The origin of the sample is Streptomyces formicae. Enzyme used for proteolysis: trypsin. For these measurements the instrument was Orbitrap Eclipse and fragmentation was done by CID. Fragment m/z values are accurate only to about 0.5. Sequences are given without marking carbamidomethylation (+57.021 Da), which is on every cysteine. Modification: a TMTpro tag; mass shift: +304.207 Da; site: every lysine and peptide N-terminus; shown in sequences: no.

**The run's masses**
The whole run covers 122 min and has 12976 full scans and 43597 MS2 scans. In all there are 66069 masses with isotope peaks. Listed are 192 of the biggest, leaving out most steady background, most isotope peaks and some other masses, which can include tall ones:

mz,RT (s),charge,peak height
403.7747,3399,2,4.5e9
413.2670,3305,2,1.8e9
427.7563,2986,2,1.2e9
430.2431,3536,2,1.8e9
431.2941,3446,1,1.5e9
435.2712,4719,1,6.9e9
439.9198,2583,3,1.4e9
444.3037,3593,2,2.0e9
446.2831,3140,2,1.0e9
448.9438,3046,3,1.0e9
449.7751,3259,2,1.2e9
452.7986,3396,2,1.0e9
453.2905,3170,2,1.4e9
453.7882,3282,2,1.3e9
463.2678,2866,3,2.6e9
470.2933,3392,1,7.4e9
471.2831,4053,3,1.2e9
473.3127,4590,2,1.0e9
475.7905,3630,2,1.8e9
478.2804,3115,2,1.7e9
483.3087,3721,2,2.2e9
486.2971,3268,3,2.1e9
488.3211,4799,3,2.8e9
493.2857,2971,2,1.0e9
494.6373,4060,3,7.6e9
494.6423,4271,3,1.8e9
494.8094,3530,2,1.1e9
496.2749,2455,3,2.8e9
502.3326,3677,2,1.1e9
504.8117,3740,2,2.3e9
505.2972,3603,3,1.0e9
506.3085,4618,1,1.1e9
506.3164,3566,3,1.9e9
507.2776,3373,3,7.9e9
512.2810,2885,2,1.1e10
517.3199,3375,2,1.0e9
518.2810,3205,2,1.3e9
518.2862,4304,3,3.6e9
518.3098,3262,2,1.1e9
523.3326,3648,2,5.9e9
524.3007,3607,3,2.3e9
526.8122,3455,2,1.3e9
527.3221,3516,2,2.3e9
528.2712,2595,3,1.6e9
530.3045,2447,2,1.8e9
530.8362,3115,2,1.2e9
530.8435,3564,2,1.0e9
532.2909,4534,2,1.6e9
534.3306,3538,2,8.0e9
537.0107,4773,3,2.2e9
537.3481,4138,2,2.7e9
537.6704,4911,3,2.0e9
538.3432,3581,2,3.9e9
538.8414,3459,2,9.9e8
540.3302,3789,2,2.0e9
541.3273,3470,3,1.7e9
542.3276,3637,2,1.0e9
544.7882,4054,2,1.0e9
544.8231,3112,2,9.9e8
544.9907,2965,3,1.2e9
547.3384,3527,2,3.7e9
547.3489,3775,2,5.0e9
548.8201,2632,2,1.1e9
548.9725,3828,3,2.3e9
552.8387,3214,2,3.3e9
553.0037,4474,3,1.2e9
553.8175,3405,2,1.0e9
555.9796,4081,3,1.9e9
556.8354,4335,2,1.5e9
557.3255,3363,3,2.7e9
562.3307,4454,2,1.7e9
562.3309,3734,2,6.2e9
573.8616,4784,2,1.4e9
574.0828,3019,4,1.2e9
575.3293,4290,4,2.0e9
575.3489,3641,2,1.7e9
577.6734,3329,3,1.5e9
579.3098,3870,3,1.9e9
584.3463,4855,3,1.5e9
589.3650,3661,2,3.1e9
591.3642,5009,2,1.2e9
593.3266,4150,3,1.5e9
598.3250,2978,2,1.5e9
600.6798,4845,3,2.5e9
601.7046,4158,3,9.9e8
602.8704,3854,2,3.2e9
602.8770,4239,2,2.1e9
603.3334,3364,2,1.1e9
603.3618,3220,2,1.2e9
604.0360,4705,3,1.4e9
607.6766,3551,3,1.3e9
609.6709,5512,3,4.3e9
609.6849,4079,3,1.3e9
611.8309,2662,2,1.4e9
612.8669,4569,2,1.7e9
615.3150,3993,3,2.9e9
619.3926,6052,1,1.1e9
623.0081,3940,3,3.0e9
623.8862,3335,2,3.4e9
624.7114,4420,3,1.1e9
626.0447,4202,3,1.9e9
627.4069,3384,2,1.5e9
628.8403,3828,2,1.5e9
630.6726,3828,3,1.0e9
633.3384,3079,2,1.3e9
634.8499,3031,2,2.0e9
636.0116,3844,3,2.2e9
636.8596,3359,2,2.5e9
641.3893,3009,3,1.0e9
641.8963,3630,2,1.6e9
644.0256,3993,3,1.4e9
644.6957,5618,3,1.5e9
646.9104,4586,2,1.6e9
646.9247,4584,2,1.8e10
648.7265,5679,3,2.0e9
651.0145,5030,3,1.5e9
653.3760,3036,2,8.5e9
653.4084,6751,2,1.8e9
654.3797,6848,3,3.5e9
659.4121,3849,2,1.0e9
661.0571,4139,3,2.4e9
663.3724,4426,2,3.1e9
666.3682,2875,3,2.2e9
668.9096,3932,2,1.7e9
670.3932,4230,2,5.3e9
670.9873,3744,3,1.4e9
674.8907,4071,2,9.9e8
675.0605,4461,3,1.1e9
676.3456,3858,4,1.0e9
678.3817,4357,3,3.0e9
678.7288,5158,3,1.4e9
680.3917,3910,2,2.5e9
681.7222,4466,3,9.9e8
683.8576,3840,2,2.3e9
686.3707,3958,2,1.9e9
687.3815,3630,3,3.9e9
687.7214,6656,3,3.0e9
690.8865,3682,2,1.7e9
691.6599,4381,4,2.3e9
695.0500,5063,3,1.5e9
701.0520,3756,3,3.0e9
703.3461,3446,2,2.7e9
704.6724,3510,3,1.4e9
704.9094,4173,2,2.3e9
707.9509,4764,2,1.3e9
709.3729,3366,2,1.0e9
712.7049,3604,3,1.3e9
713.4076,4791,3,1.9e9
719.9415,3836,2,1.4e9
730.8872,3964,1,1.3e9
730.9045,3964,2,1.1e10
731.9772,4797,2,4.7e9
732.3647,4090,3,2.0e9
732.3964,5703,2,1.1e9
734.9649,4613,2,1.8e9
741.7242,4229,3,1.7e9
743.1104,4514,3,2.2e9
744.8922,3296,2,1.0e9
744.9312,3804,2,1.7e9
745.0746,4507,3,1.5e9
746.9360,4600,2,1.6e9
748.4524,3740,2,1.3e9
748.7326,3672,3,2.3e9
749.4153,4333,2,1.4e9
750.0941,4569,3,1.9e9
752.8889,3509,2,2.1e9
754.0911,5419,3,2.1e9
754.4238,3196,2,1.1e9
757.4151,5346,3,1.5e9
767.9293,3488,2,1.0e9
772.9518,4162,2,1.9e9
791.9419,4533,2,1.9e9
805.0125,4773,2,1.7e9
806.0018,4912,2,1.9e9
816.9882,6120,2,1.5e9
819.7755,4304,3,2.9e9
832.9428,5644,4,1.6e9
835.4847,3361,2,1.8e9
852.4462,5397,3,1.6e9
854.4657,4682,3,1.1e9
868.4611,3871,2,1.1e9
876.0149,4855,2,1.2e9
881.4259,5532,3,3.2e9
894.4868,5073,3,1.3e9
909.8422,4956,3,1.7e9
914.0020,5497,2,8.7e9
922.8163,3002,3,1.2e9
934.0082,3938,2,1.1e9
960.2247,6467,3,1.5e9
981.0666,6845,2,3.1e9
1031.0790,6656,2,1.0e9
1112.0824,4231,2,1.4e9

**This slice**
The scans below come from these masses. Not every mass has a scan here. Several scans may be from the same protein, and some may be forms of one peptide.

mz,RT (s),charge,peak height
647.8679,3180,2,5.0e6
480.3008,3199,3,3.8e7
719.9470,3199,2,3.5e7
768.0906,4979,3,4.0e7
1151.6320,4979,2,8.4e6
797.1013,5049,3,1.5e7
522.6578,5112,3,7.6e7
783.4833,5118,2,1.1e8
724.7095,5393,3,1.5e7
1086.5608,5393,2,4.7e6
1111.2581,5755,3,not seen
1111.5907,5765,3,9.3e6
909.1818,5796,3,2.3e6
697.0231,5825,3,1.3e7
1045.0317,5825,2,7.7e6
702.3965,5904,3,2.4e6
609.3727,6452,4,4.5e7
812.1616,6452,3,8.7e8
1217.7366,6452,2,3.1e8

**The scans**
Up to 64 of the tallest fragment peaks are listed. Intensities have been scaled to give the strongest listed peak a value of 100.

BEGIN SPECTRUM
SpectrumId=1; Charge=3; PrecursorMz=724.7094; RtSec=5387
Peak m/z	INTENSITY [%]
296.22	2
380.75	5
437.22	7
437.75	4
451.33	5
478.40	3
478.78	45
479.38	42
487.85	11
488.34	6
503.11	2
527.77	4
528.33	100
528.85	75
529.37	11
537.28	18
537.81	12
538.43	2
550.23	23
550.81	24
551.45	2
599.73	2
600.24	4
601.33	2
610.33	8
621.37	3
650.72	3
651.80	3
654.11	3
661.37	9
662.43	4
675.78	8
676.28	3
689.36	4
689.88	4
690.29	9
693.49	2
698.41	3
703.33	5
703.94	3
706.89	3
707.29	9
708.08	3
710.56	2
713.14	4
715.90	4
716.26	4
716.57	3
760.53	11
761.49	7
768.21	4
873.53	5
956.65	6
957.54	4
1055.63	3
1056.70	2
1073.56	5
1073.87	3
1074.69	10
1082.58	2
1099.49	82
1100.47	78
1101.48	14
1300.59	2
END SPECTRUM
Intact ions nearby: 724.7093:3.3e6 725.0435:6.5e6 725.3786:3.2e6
Candidates:
#1 VADAVITVPAYFN(+0.98)DSER - 85%
#2 something else - 15%
Peak labels:
y_9	1099.49
y_9^2+	550.23
y_10^2+	599.73
y_12^2+	707.29
b_4	661.37
b_5	760.53
b_6	873.53
b_7^2+	487.85
b_8	1073.56
b_8^2+	537.28
b_7-H2O	956.65
b_8-H2O	1055.63
b_8-H2O^2+	528.33
b_4 isotope	662.43
b_7-H2O isotope	957.54
b_8-H2O isotope	1056.70

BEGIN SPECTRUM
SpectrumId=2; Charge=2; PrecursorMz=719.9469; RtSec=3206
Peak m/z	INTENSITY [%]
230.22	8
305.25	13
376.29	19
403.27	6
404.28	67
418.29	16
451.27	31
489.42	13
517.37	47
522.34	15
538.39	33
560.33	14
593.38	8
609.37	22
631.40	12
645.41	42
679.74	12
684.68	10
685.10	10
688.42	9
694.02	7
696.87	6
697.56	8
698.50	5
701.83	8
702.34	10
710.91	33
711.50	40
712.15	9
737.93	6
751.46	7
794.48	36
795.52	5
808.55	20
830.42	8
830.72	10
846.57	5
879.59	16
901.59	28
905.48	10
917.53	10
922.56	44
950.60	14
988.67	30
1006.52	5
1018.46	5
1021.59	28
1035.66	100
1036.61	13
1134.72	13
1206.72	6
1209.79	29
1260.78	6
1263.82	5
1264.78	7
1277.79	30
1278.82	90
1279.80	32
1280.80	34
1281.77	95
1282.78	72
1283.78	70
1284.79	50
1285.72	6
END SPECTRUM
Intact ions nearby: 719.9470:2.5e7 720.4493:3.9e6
Candidates:
#1 LAAAGGTAAK - 99%
Peak labels:
y_1	451.27
y_2	522.34
y_3	593.38
y_5	751.46
y_5^2+	376.29
y_6	808.55
y_7	879.59
y_8	950.60
y_9	1021.59
b_1	418.29
b_2	489.42
b_3	560.33
b_4	631.40
b_5	688.42
b_7	846.57
b_8	917.53
b_9	988.67
prec-H2O^2+	710.91

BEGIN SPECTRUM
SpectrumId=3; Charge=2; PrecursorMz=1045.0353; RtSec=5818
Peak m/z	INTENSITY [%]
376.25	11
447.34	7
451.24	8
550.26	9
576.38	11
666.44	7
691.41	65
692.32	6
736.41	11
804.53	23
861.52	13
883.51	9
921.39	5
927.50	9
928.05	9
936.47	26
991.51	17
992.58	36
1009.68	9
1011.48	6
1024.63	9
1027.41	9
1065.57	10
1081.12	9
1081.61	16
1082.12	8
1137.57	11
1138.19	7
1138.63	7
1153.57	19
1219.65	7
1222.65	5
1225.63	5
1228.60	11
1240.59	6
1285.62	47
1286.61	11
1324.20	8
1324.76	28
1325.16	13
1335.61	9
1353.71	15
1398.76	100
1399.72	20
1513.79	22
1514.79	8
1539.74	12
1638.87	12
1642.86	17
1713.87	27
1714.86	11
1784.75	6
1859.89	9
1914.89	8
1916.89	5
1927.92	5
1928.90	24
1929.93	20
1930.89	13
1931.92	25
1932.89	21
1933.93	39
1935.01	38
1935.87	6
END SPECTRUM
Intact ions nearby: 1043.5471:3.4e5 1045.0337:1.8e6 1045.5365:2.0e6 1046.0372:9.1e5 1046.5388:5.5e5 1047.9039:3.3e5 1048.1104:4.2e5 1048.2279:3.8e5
Candidates:
#1 AAEDIGYESLWVFER - 99%
Peak labels:
y_3	451.24
y_4	550.26
y_5	736.41
y_7	936.47
y_8	1065.57
y_9	1228.60
y_10	1285.62
y_11	1398.76
y_12	1513.79
y_13	1642.86
y_14	1713.87
b_1	376.25
b_2	447.34
b_3	576.38
b_4	691.41
b_5	804.53
b_6	861.52
b_7	1024.63
b_8	1153.57
b_9	1240.59
b_10	1353.71
b_11	1539.74
b_12	1638.87
b_14	1914.89
b_9-H2O	1222.65
b_4 isotope	692.32
y_10 isotope	1286.61
y_11 isotope	1399.72
y_12 isotope	1514.79
y_14 isotope	1714.86

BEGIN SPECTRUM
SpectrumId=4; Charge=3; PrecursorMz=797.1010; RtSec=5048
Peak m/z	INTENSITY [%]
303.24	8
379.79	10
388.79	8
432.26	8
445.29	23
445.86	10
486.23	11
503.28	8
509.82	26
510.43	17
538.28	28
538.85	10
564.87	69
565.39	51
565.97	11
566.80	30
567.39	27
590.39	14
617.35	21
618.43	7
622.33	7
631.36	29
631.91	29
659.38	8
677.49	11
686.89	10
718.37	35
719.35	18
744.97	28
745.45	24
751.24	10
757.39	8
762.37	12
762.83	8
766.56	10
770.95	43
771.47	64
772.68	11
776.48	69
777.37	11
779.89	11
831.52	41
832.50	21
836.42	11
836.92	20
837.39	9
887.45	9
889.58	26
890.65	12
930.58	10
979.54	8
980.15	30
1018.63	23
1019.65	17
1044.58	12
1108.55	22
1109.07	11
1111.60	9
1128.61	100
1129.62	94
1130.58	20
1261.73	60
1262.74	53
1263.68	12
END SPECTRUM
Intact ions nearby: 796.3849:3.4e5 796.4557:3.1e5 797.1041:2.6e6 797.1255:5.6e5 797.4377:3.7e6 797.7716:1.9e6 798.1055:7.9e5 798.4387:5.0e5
Candidates:
#1 SVVSVLEGGEPTVITNAEGAR - 99%
Peak labels:
y_3	303.24
y_4	432.26
y_5	503.28
y_6	617.35
y_7	718.37
y_8	831.52
y_9	930.58
y_11	1128.61
y_11^2+	564.87
b_3	590.39
b_5	776.48
b_5^2+	388.79
b_6	889.58
b_7	1018.63
b_10	1261.73
b_10^2+	631.36
b_13^2+	779.89
b_14^2+	836.42
b_17^2+	979.54
y_5-NH3	486.23
y_11-NH3	1111.60
b_4-H2O	659.38
b_10-H2O^2+	622.33
b_13-H2O^2+	770.95
b_4 or y_14-H2O^2+	677.49
y_6 isotope	618.43
y_7 isotope	719.35
b_5 isotope	777.37
y_8 isotope	832.50
b_6 isotope	890.65
b_7 isotope	1019.65
b_10 isotope	1262.74

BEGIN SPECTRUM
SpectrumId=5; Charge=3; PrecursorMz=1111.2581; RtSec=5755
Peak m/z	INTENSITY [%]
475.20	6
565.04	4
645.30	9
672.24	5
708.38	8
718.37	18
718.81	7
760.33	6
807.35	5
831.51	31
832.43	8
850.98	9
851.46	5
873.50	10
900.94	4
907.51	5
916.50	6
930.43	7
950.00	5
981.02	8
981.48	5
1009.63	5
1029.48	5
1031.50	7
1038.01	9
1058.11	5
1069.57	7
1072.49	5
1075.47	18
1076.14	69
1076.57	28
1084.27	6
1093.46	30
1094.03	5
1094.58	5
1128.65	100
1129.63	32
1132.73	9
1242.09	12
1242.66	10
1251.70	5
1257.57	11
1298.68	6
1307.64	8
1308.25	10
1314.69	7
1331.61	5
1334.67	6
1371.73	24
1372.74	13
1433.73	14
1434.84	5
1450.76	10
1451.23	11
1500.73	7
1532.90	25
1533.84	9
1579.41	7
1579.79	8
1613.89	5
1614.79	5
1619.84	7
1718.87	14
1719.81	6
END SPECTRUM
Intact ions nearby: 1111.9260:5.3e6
Relative to scan 4, the neutral mass is about 942.47 Da heavier. The peaks in common include that scan's y_7, y_8, y_11 and y_11^2+. Shifted by that mass, divided by the ion's charge: that scan's b_3 to 1532.90 (b_13 here), b_5 to 1718.87 (b_15 here), b_14^2+ to 1307.64 (b_24^2+ here), b_17^2+ to 1451.23 (b_27^2+ here).
Candidates:
#1 AVGIDLGTTN(+0.98)SVVSVLEGGEPTVITNAEGAR - 95%
Peak labels:
y_7	718.37
y_8	831.51
y_11	1128.65
y_11^2+	565.04
y_12	1257.57
y_13	1314.69
y_14	1371.73
y_15	1500.73
y_16	1613.89
y_16^2+	807.35
y_19^2+	950.00
b_2	475.20
b_4	645.30
b_5	760.33
b_6	873.50
b_9	1132.73
b_11	1334.67
b_12	1433.73
b_13	1532.90
b_14	1619.84
b_15	1718.87
b_16^2+	916.50
b_17^2+	981.02
b_18^2+	1009.63
b_19^2+	1038.01
b_24^2+	1307.64
b_27^2+	1451.23
b_30^2+	1579.41
b_15-H2O^2+	850.98
b_16-H2O^2+	907.51
b_20-H2O^2+	1093.46
b_23-H2O^2+	1242.09
b_24-H2O^2+	1298.68
y_8 isotope	832.43
y_11 isotope	1129.63
y_14 isotope	1372.74
b_12 isotope	1434.84
b_13 isotope	1533.84
y_16 isotope	1614.79
b_15 isotope	1719.81

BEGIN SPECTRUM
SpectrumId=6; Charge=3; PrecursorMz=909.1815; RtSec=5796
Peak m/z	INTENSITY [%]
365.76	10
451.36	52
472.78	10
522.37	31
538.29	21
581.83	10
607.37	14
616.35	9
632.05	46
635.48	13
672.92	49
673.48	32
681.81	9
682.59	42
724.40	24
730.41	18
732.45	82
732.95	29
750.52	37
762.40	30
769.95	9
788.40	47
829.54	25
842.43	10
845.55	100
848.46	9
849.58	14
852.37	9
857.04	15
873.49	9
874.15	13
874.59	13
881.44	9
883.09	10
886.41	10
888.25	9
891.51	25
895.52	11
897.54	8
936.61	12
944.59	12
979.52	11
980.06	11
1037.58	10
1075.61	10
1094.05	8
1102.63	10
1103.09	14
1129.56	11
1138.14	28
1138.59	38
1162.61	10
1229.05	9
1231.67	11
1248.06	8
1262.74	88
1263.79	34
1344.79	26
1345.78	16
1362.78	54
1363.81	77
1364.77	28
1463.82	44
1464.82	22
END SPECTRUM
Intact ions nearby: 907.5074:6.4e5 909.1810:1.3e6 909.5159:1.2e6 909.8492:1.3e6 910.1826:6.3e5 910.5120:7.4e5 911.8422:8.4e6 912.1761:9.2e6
Candidates:
#1 AGALIVDMSSITPQTSVDLAK - 99%
Peak labels:
y_1	451.36
y_2	522.37
y_3	635.48
y_4	750.52
y_5	849.58
y_6	936.61
y_7	1037.58
y_9	1262.74
y_9^2+	632.05
y_10	1363.81
y_10^2+	682.59
y_14^2+	891.51
b_6	829.54
b_7	944.59
b_8	1075.61
b_9	1162.61
b_11	1362.78
b_11^2+	681.81
b_12	1463.82
b_12^2+	732.45
b_15^2+	895.52
b_20^2+	1138.59
b_10-H2O	1231.67
b_10-H2O^2+	616.35
b_11-H2O	1344.79
b_11-H2O^2+	672.92
b_17-H2O^2+	979.52
b_19^2+ or y_18-H2O^2+	1102.63
y_9 isotope	1263.79
b_11-H2O isotope	1345.78
y_10 isotope	1364.77
b_12 isotope	1464.82

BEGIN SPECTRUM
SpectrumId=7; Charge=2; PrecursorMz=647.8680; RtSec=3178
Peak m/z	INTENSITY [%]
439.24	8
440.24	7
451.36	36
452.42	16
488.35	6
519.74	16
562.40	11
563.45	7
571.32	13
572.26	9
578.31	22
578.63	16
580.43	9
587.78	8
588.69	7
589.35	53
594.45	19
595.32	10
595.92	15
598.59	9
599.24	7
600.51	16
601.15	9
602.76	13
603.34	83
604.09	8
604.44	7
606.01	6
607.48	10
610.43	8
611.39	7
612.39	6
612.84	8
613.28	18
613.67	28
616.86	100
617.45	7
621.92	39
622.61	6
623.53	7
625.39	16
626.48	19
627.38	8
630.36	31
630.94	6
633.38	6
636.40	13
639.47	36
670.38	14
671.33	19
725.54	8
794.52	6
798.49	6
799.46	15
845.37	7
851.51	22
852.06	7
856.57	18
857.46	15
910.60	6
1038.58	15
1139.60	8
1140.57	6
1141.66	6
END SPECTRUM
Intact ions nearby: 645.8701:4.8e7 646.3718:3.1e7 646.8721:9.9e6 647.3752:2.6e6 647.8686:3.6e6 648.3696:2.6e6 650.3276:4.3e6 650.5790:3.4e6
Candidates: unassigned

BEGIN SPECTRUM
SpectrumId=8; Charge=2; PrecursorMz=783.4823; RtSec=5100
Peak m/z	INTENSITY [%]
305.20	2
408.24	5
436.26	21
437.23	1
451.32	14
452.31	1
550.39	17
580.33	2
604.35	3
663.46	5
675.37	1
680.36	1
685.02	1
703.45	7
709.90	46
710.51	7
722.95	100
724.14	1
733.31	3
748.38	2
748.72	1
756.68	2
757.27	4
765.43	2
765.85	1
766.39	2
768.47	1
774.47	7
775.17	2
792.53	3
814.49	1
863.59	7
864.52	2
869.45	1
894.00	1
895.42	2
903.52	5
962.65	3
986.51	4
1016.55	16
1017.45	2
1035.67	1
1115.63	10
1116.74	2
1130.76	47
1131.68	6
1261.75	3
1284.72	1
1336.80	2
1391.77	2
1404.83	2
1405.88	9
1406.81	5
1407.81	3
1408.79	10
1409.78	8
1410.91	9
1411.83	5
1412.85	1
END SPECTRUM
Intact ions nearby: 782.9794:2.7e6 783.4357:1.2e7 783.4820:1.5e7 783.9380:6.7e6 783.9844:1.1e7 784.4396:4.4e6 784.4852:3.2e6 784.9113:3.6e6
Candidates:
#1 MPAVAELVK - 99%
Peak labels:
y_1	451.32
y_2	550.39
y_3	663.46
y_4	792.53
y_5	863.59
y_6	962.65
y_8	1130.76
b_1	436.26
b_3	604.35
b_4	703.45
b_6	903.52
b_7	1016.55
b_8	1115.63
a_1	408.24
b_1 isotope	437.23
y_1 isotope	452.31
y_5 isotope	864.52
b_7 isotope	1017.45
b_8 isotope	1116.74
y_8 isotope	1131.68

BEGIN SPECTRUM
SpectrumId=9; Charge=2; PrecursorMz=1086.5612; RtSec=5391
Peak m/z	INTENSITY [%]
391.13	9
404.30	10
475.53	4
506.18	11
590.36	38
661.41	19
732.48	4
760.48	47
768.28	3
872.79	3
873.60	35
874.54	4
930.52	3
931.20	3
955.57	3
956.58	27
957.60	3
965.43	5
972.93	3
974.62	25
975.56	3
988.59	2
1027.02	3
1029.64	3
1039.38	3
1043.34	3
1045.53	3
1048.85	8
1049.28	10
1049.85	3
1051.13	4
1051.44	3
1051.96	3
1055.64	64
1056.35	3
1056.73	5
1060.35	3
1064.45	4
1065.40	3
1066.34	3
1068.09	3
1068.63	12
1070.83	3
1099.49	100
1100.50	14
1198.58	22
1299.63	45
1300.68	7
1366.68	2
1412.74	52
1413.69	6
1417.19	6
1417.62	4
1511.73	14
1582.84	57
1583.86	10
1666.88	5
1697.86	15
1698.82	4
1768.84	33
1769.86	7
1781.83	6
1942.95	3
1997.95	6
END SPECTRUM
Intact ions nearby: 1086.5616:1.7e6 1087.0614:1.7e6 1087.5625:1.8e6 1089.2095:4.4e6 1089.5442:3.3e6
Same neutral mass as scan 1, at another charge and at about the same time. The peaks in common include that scan's b_4, b_5, b_6 and y_9.
Candidates:
#1 VADAVITVPAYFN(+0.98)DSER - 98%
Peak labels:
y_3	391.13
y_4	506.18
y_6	768.28
y_9	1099.49
y_10	1198.58
y_11	1299.63
y_12	1412.74
y_13	1511.73
y_14	1582.84
y_15	1697.86
y_16	1768.84
b_1	404.30
b_2	475.53
b_3	590.36
b_4	661.41
b_5	760.48
b_6	873.60
b_7	974.62
b_13	1666.88
b_14	1781.83
b_16	1997.95
b_7-H2O	956.58
b_8-H2O	1055.64
a_5	732.48
b_6 isotope	874.54
b_7 isotope	975.56
y_9 isotope	1100.50
y_11 isotope	1300.68
y_12 isotope	1413.69
y_14 isotope	1583.86
y_15 isotope	1698.82
y_16 isotope	1769.86

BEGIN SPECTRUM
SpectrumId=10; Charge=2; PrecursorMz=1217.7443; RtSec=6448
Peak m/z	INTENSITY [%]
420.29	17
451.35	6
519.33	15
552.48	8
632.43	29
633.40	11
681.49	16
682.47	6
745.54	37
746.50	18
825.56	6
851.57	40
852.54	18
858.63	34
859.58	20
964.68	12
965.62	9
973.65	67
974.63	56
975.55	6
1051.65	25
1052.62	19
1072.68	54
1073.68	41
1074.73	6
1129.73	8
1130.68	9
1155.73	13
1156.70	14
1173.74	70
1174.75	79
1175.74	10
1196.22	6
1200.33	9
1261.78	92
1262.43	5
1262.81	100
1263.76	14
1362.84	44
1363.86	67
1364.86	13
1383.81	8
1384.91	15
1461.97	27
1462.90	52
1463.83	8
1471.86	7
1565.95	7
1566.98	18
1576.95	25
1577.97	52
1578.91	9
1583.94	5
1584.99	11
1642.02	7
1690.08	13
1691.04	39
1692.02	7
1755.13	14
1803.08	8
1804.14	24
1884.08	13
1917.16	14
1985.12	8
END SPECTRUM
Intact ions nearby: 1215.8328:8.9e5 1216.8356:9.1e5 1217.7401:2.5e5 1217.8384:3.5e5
Candidates:
#1 DVLLLDVTPLSLGIETK - 90%
Peak labels:
y_1	451.35
y_2	552.48
y_3	681.49
y_5	851.57
y_6	964.68
y_7	1051.65
y_9	1261.78
y_10	1362.84
y_11	1461.97
y_12	1576.95
y_13	1690.08
y_14	1803.08
b_1	420.29
b_2	519.33
b_3	632.43
b_4	745.54
b_5	858.63
b_6	973.65
b_7	1072.68
b_8	1173.74
b_10	1383.81
b_12	1583.94
b_8-H2O	1155.73
b_12-H2O	1565.95
b_12-NH3	1566.98
b_3 isotope	633.40
y_3 isotope	682.47
b_4 isotope	746.50
y_5 isotope	852.54
b_5 isotope	859.58
y_6 isotope	965.62
y_7 isotope	1052.62
b_7 isotope	1073.68

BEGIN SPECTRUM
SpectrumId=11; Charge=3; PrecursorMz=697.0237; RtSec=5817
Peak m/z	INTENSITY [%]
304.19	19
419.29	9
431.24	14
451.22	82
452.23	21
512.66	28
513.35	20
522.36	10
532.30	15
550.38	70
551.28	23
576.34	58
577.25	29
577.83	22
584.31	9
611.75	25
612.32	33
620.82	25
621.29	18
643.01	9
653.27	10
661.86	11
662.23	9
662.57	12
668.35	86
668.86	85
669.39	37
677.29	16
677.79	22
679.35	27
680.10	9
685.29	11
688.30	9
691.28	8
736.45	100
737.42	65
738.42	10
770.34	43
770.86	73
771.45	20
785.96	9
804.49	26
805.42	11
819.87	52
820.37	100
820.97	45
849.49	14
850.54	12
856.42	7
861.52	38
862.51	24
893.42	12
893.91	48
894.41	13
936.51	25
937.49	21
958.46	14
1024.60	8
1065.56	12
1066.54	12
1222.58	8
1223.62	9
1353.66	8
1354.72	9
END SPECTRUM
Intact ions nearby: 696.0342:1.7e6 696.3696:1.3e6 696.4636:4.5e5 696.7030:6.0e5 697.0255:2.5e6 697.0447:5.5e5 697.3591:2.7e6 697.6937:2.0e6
The same neutral mass as scan 3, in a different charge state and at about the same time. Shared peaks include that scan's b_6, b_7, b_10, y_3, y_4, y_5, y_7 and y_8.
Candidates:
#1 AAEDIGYESLWVFER - 99%
Peak labels:
y_2	304.19
y_3	451.22
y_4	550.38
y_5	736.45
y_6	849.49
y_7	936.51
y_8	1065.56
b_3	576.34
b_5	804.49
b_6	861.52
b_7	1024.60
b_7^2+	512.66
b_9^2+	620.82
b_10	1353.66
b_10^2+	677.29
b_11^2+	770.86
b_12^2+	820.37
b_13^2+	893.91
y_4-H2O	532.30
b_10-H2O^2+	668.35
a_2	419.29
y_3 isotope	452.23
y_4 isotope	551.28
b_3 isotope	577.25
b_5 isotope	805.42
b_6 isotope	862.51

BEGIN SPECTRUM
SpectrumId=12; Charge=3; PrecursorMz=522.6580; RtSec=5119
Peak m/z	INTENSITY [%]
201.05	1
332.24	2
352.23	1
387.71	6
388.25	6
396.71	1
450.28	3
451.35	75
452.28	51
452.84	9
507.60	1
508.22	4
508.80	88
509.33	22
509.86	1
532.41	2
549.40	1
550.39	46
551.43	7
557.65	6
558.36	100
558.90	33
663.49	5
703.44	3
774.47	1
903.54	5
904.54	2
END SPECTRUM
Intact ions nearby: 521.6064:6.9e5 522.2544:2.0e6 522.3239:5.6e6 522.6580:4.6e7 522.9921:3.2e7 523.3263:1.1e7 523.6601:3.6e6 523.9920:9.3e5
Same neutral mass as scan 8, at another charge and at about the same time. The peaks in common include scan 8's b_4, b_6, y_1, y_2 and y_3.
Candidates:
#1 MPAVAELVK - 99%
Peak labels:
y_1	451.35
y_2	550.39
y_3	663.49
b_4	703.44
b_5	774.47
b_6	903.54
b_7^2+	508.80
b_8^2+	558.36
y_2 isotope	551.43
b_6 isotope	904.54

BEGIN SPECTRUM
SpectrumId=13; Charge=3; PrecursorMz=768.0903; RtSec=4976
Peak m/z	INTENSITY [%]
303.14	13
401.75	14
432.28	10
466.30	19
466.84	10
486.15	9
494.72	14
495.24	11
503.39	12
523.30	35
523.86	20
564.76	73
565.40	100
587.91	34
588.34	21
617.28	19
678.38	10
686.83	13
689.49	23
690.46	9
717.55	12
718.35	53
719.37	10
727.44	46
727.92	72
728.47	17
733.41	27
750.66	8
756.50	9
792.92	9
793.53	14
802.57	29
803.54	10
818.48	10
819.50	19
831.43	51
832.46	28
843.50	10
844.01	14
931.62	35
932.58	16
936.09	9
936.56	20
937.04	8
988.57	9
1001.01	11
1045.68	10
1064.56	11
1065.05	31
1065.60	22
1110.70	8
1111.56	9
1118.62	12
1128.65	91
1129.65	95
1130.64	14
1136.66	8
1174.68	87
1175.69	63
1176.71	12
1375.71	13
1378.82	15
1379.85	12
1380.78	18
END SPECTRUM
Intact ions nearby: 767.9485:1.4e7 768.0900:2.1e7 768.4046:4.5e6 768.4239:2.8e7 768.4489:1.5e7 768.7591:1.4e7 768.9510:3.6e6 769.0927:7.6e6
Compared with scan 4, the neutral mass is about 87.03 Da lighter. Shared peaks include that scan's y_3, y_4, y_6, y_7, y_8, y_11 and y_11^2+. Shifted by that mass: scan 4's b_3 to 503.39 (b_2 here), b_5 to 689.49 (b_4 here), b_6 to 802.57 (b_5 here), b_7 to 931.62 (b_6 here), b_10 to 1174.68 (b_9 here).
Candidates:
#1 VVSVLEGGEPTVITNAEGAR - 99%
Peak labels:
y_3	303.14
y_4	432.28
y_6	617.28
y_7	718.35
y_8	831.43
y_11	1128.65
y_11^2+	564.76
b_2	503.39
b_4	689.49
b_5	802.57
b_6	931.62
b_7	988.57
b_8	1045.68
b_8^2+	523.30
b_9	1174.68
b_9^2+	587.91
b_13^2+	792.92
b_14^2+	843.50
b_16^2+	936.09
b_19^2+	1065.05
y_11-NH3	1111.56
b_12-H2O^2+	727.44
b_11^2+ or y_14^2+	686.83
b_4 isotope	690.46
y_7 isotope	719.37
b_5 isotope	803.54
y_8 isotope	832.46
b_6 isotope	932.58
b_9 isotope	1175.69

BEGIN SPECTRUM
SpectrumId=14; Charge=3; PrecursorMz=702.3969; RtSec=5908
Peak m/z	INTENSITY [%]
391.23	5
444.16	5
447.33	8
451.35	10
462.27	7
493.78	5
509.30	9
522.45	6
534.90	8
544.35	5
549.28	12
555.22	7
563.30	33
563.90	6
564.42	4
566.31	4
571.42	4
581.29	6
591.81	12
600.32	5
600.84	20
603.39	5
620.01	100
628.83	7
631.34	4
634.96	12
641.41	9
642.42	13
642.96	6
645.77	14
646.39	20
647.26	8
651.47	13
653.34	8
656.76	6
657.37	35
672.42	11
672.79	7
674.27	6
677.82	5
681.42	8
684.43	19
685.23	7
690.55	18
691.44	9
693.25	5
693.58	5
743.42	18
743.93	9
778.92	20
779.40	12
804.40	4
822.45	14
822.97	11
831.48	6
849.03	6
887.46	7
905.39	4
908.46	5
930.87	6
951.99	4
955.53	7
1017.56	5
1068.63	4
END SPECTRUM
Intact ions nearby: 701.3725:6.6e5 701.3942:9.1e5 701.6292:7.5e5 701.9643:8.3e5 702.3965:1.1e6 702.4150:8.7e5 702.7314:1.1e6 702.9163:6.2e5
Candidates:
#1 SVADPLVTLTLAASATDR - 99%
Peak labels:
y_3	391.23
y_4	462.27
y_5	549.28
y_6	620.01
y_8	804.40
y_9	905.39
b_10^2+	651.47
b_12^2+	743.42
b_13^2+	778.92
b_14^2+	822.45
y_13-H2O^2+	657.37
b_9-H2O^2+	591.81
b_10-H2O^2+	642.42
b_9^2+ or y_12-H2O^2+	600.84

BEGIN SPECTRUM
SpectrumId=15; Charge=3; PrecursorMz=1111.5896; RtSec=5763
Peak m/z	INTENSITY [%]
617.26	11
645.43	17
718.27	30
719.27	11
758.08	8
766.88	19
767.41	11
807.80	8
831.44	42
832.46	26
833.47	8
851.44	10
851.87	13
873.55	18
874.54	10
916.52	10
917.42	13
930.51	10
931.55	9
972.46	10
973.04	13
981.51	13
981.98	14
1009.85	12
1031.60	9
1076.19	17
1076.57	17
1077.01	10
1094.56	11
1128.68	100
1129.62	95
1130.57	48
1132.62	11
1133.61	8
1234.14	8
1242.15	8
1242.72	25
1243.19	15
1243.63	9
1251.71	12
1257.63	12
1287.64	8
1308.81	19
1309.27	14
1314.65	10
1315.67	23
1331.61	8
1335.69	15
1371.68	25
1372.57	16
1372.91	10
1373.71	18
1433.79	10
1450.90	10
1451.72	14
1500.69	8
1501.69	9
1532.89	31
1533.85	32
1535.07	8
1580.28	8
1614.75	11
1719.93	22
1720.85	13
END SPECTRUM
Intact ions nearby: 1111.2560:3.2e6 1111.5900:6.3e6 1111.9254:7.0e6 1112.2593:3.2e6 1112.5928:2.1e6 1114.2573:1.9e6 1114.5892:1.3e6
Candidates:
#1 AVGIDLGTTN(+0.98)SVVSVLEGGEPTVITNAEGAR isolated at M+1 - 90%
Peak labels:
y_6	617.26
y_7	718.27
y_8	831.44
y_9	930.51
y_11	1128.68
y_12	1257.63
y_13	1314.65
y_14	1371.68
y_15	1500.69
y_16^2+	807.80
b_4	645.43
b_6	873.55
b_9	1132.62
b_12	1433.79
b_13	1532.89
b_16^2+	916.52
b_17^2+	981.51
b_18^2+	1009.85
b_27^2+	1450.90
b_23-H2O^2+	1242.15
y_10 or b_8	1031.60
y_7 isotope	719.27
y_8 isotope	832.46
b_6 isotope	874.54
b_9 isotope	1133.61
y_14 isotope	1372.57
y_15 isotope	1501.69
b_13 isotope	1533.85

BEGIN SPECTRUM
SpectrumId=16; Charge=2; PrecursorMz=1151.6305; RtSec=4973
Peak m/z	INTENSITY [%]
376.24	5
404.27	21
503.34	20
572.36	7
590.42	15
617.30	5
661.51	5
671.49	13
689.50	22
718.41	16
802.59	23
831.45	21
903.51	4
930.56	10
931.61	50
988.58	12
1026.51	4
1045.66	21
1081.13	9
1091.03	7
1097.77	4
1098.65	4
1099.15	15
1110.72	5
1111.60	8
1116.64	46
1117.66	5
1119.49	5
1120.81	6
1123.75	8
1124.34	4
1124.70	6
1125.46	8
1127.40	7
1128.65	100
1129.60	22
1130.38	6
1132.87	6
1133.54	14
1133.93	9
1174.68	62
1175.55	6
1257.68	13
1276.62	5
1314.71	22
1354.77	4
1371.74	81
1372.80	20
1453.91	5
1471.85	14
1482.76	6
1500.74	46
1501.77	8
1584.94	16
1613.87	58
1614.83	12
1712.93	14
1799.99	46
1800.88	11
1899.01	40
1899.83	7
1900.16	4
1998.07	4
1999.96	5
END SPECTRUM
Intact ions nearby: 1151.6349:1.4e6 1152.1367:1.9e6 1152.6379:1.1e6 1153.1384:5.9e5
Same neutral mass as scan 13, in a different charge state and at about the same time. The peaks in common include that scan's b_6, b_7, b_8, b_9, y_6, y_7, y_8 and y_11.
Candidates:
#1 VVSVLEGGEPTVITNAEGAR - 99%
Peak labels:
y_6	617.30
y_7	718.41
y_8	831.45
y_9	930.56
y_11	1128.65
y_12	1257.68
y_13	1314.71
y_14	1371.74
y_15	1500.74
y_16	1613.87
y_17	1712.93
y_18	1799.99
y_19	1899.01
b_1	404.27
b_3	590.42
b_4	689.50
b_5	802.59
b_6	931.61
b_7	988.58
b_8	1045.66
b_9	1174.68
b_11	1372.80
b_12	1471.85
b_13	1584.94
y_11-H2O	1110.72
y_11-NH3	1111.60
y_15-H2O	1482.76
b_3-H2O	572.36
b_4-H2O	671.49
b_12-H2O	1453.91
a_1	376.24
a_4	661.51
a_6	903.51
y_5 or b_2	503.34
y_11 isotope	1129.60
b_9 isotope	1175.55
y_15 isotope	1501.77
y_16 isotope	1614.83
y_18 isotope	1800.88
y_19 isotope	1899.83

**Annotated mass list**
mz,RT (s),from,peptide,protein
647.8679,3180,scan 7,unlabelled,-
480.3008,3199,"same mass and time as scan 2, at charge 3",LAAAGGTAAK,2-hydroxy-3-oxopropionate reductase (A0A291QJ68)
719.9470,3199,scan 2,LAAAGGTAAK,2-hydroxy-3-oxopropionate reductase (A0A291QJ68)
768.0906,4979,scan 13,VVSVLEGGEPTVITNAEGAR,dnaK
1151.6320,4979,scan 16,VVSVLEGGEPTVITNAEGAR,dnaK
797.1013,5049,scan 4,SVVSVLEGGEPTVITNAEGAR,dnaK
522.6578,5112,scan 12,MPAVAELVK,dnaK
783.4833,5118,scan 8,MPAVAELVK,dnaK
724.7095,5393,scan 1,VADAVITVPAYFN(+0.98)DSER,dnaK
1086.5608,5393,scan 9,VADAVITVPAYFN(+0.98)DSER,dnaK
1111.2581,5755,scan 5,AVGIDLGTTN(+0.98)SVVSVLEGGEPTVITNAEGAR,dnaK
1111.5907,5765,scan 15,AVGIDLGTTN(+0.98)SVVSVLEGGEPTVITNAEGAR isolated at M+1,dnaK
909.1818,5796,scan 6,AGALIVDMSSITPQTSVDLAK,2-hydroxy-3-oxopropionate reductase (A0A291QJ68)
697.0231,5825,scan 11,AAEDIGYESLWVFER,Hydride transferase 1 (A0A291Q409)
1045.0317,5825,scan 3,AAEDIGYESLWVFER,Hydride transferase 1 (A0A291Q409)
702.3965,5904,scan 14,SVADPLVTLTLAASATDR,Hydride transferase 1 (A0A291Q409)
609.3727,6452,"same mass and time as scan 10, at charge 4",DVLLLDVTPLSLGIETK,dnaK
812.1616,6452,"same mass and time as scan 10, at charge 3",DVLLLDVTPLSLGIETK,dnaK
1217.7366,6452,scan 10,DVLLLDVTPLSLGIETK,dnaK

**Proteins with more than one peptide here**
- Scans 1, 4, 5, 8, 9, 10, 12, 13, 15 and 16: 6 peptides of Chaperone protein DnaK (dnaK, A0ABY3WCL9). These scans cover residues 4-34, 111-127, 316-324 and 359-375 of its 625 residues.
- Scans 2 and 6: 2 peptides of 2-hydroxy-3-oxopropionate reductase (KY5_6538c, A0A291QJ68). These scans cover residues 43-52 and 90-110 of its 296 residues.
- Scans 3, 11 and 14: 2 peptides of Hydride transferase 1 (KY5_1235, A0A291Q409). These scans cover residues 27-41 and 66-83 of its 309 residues.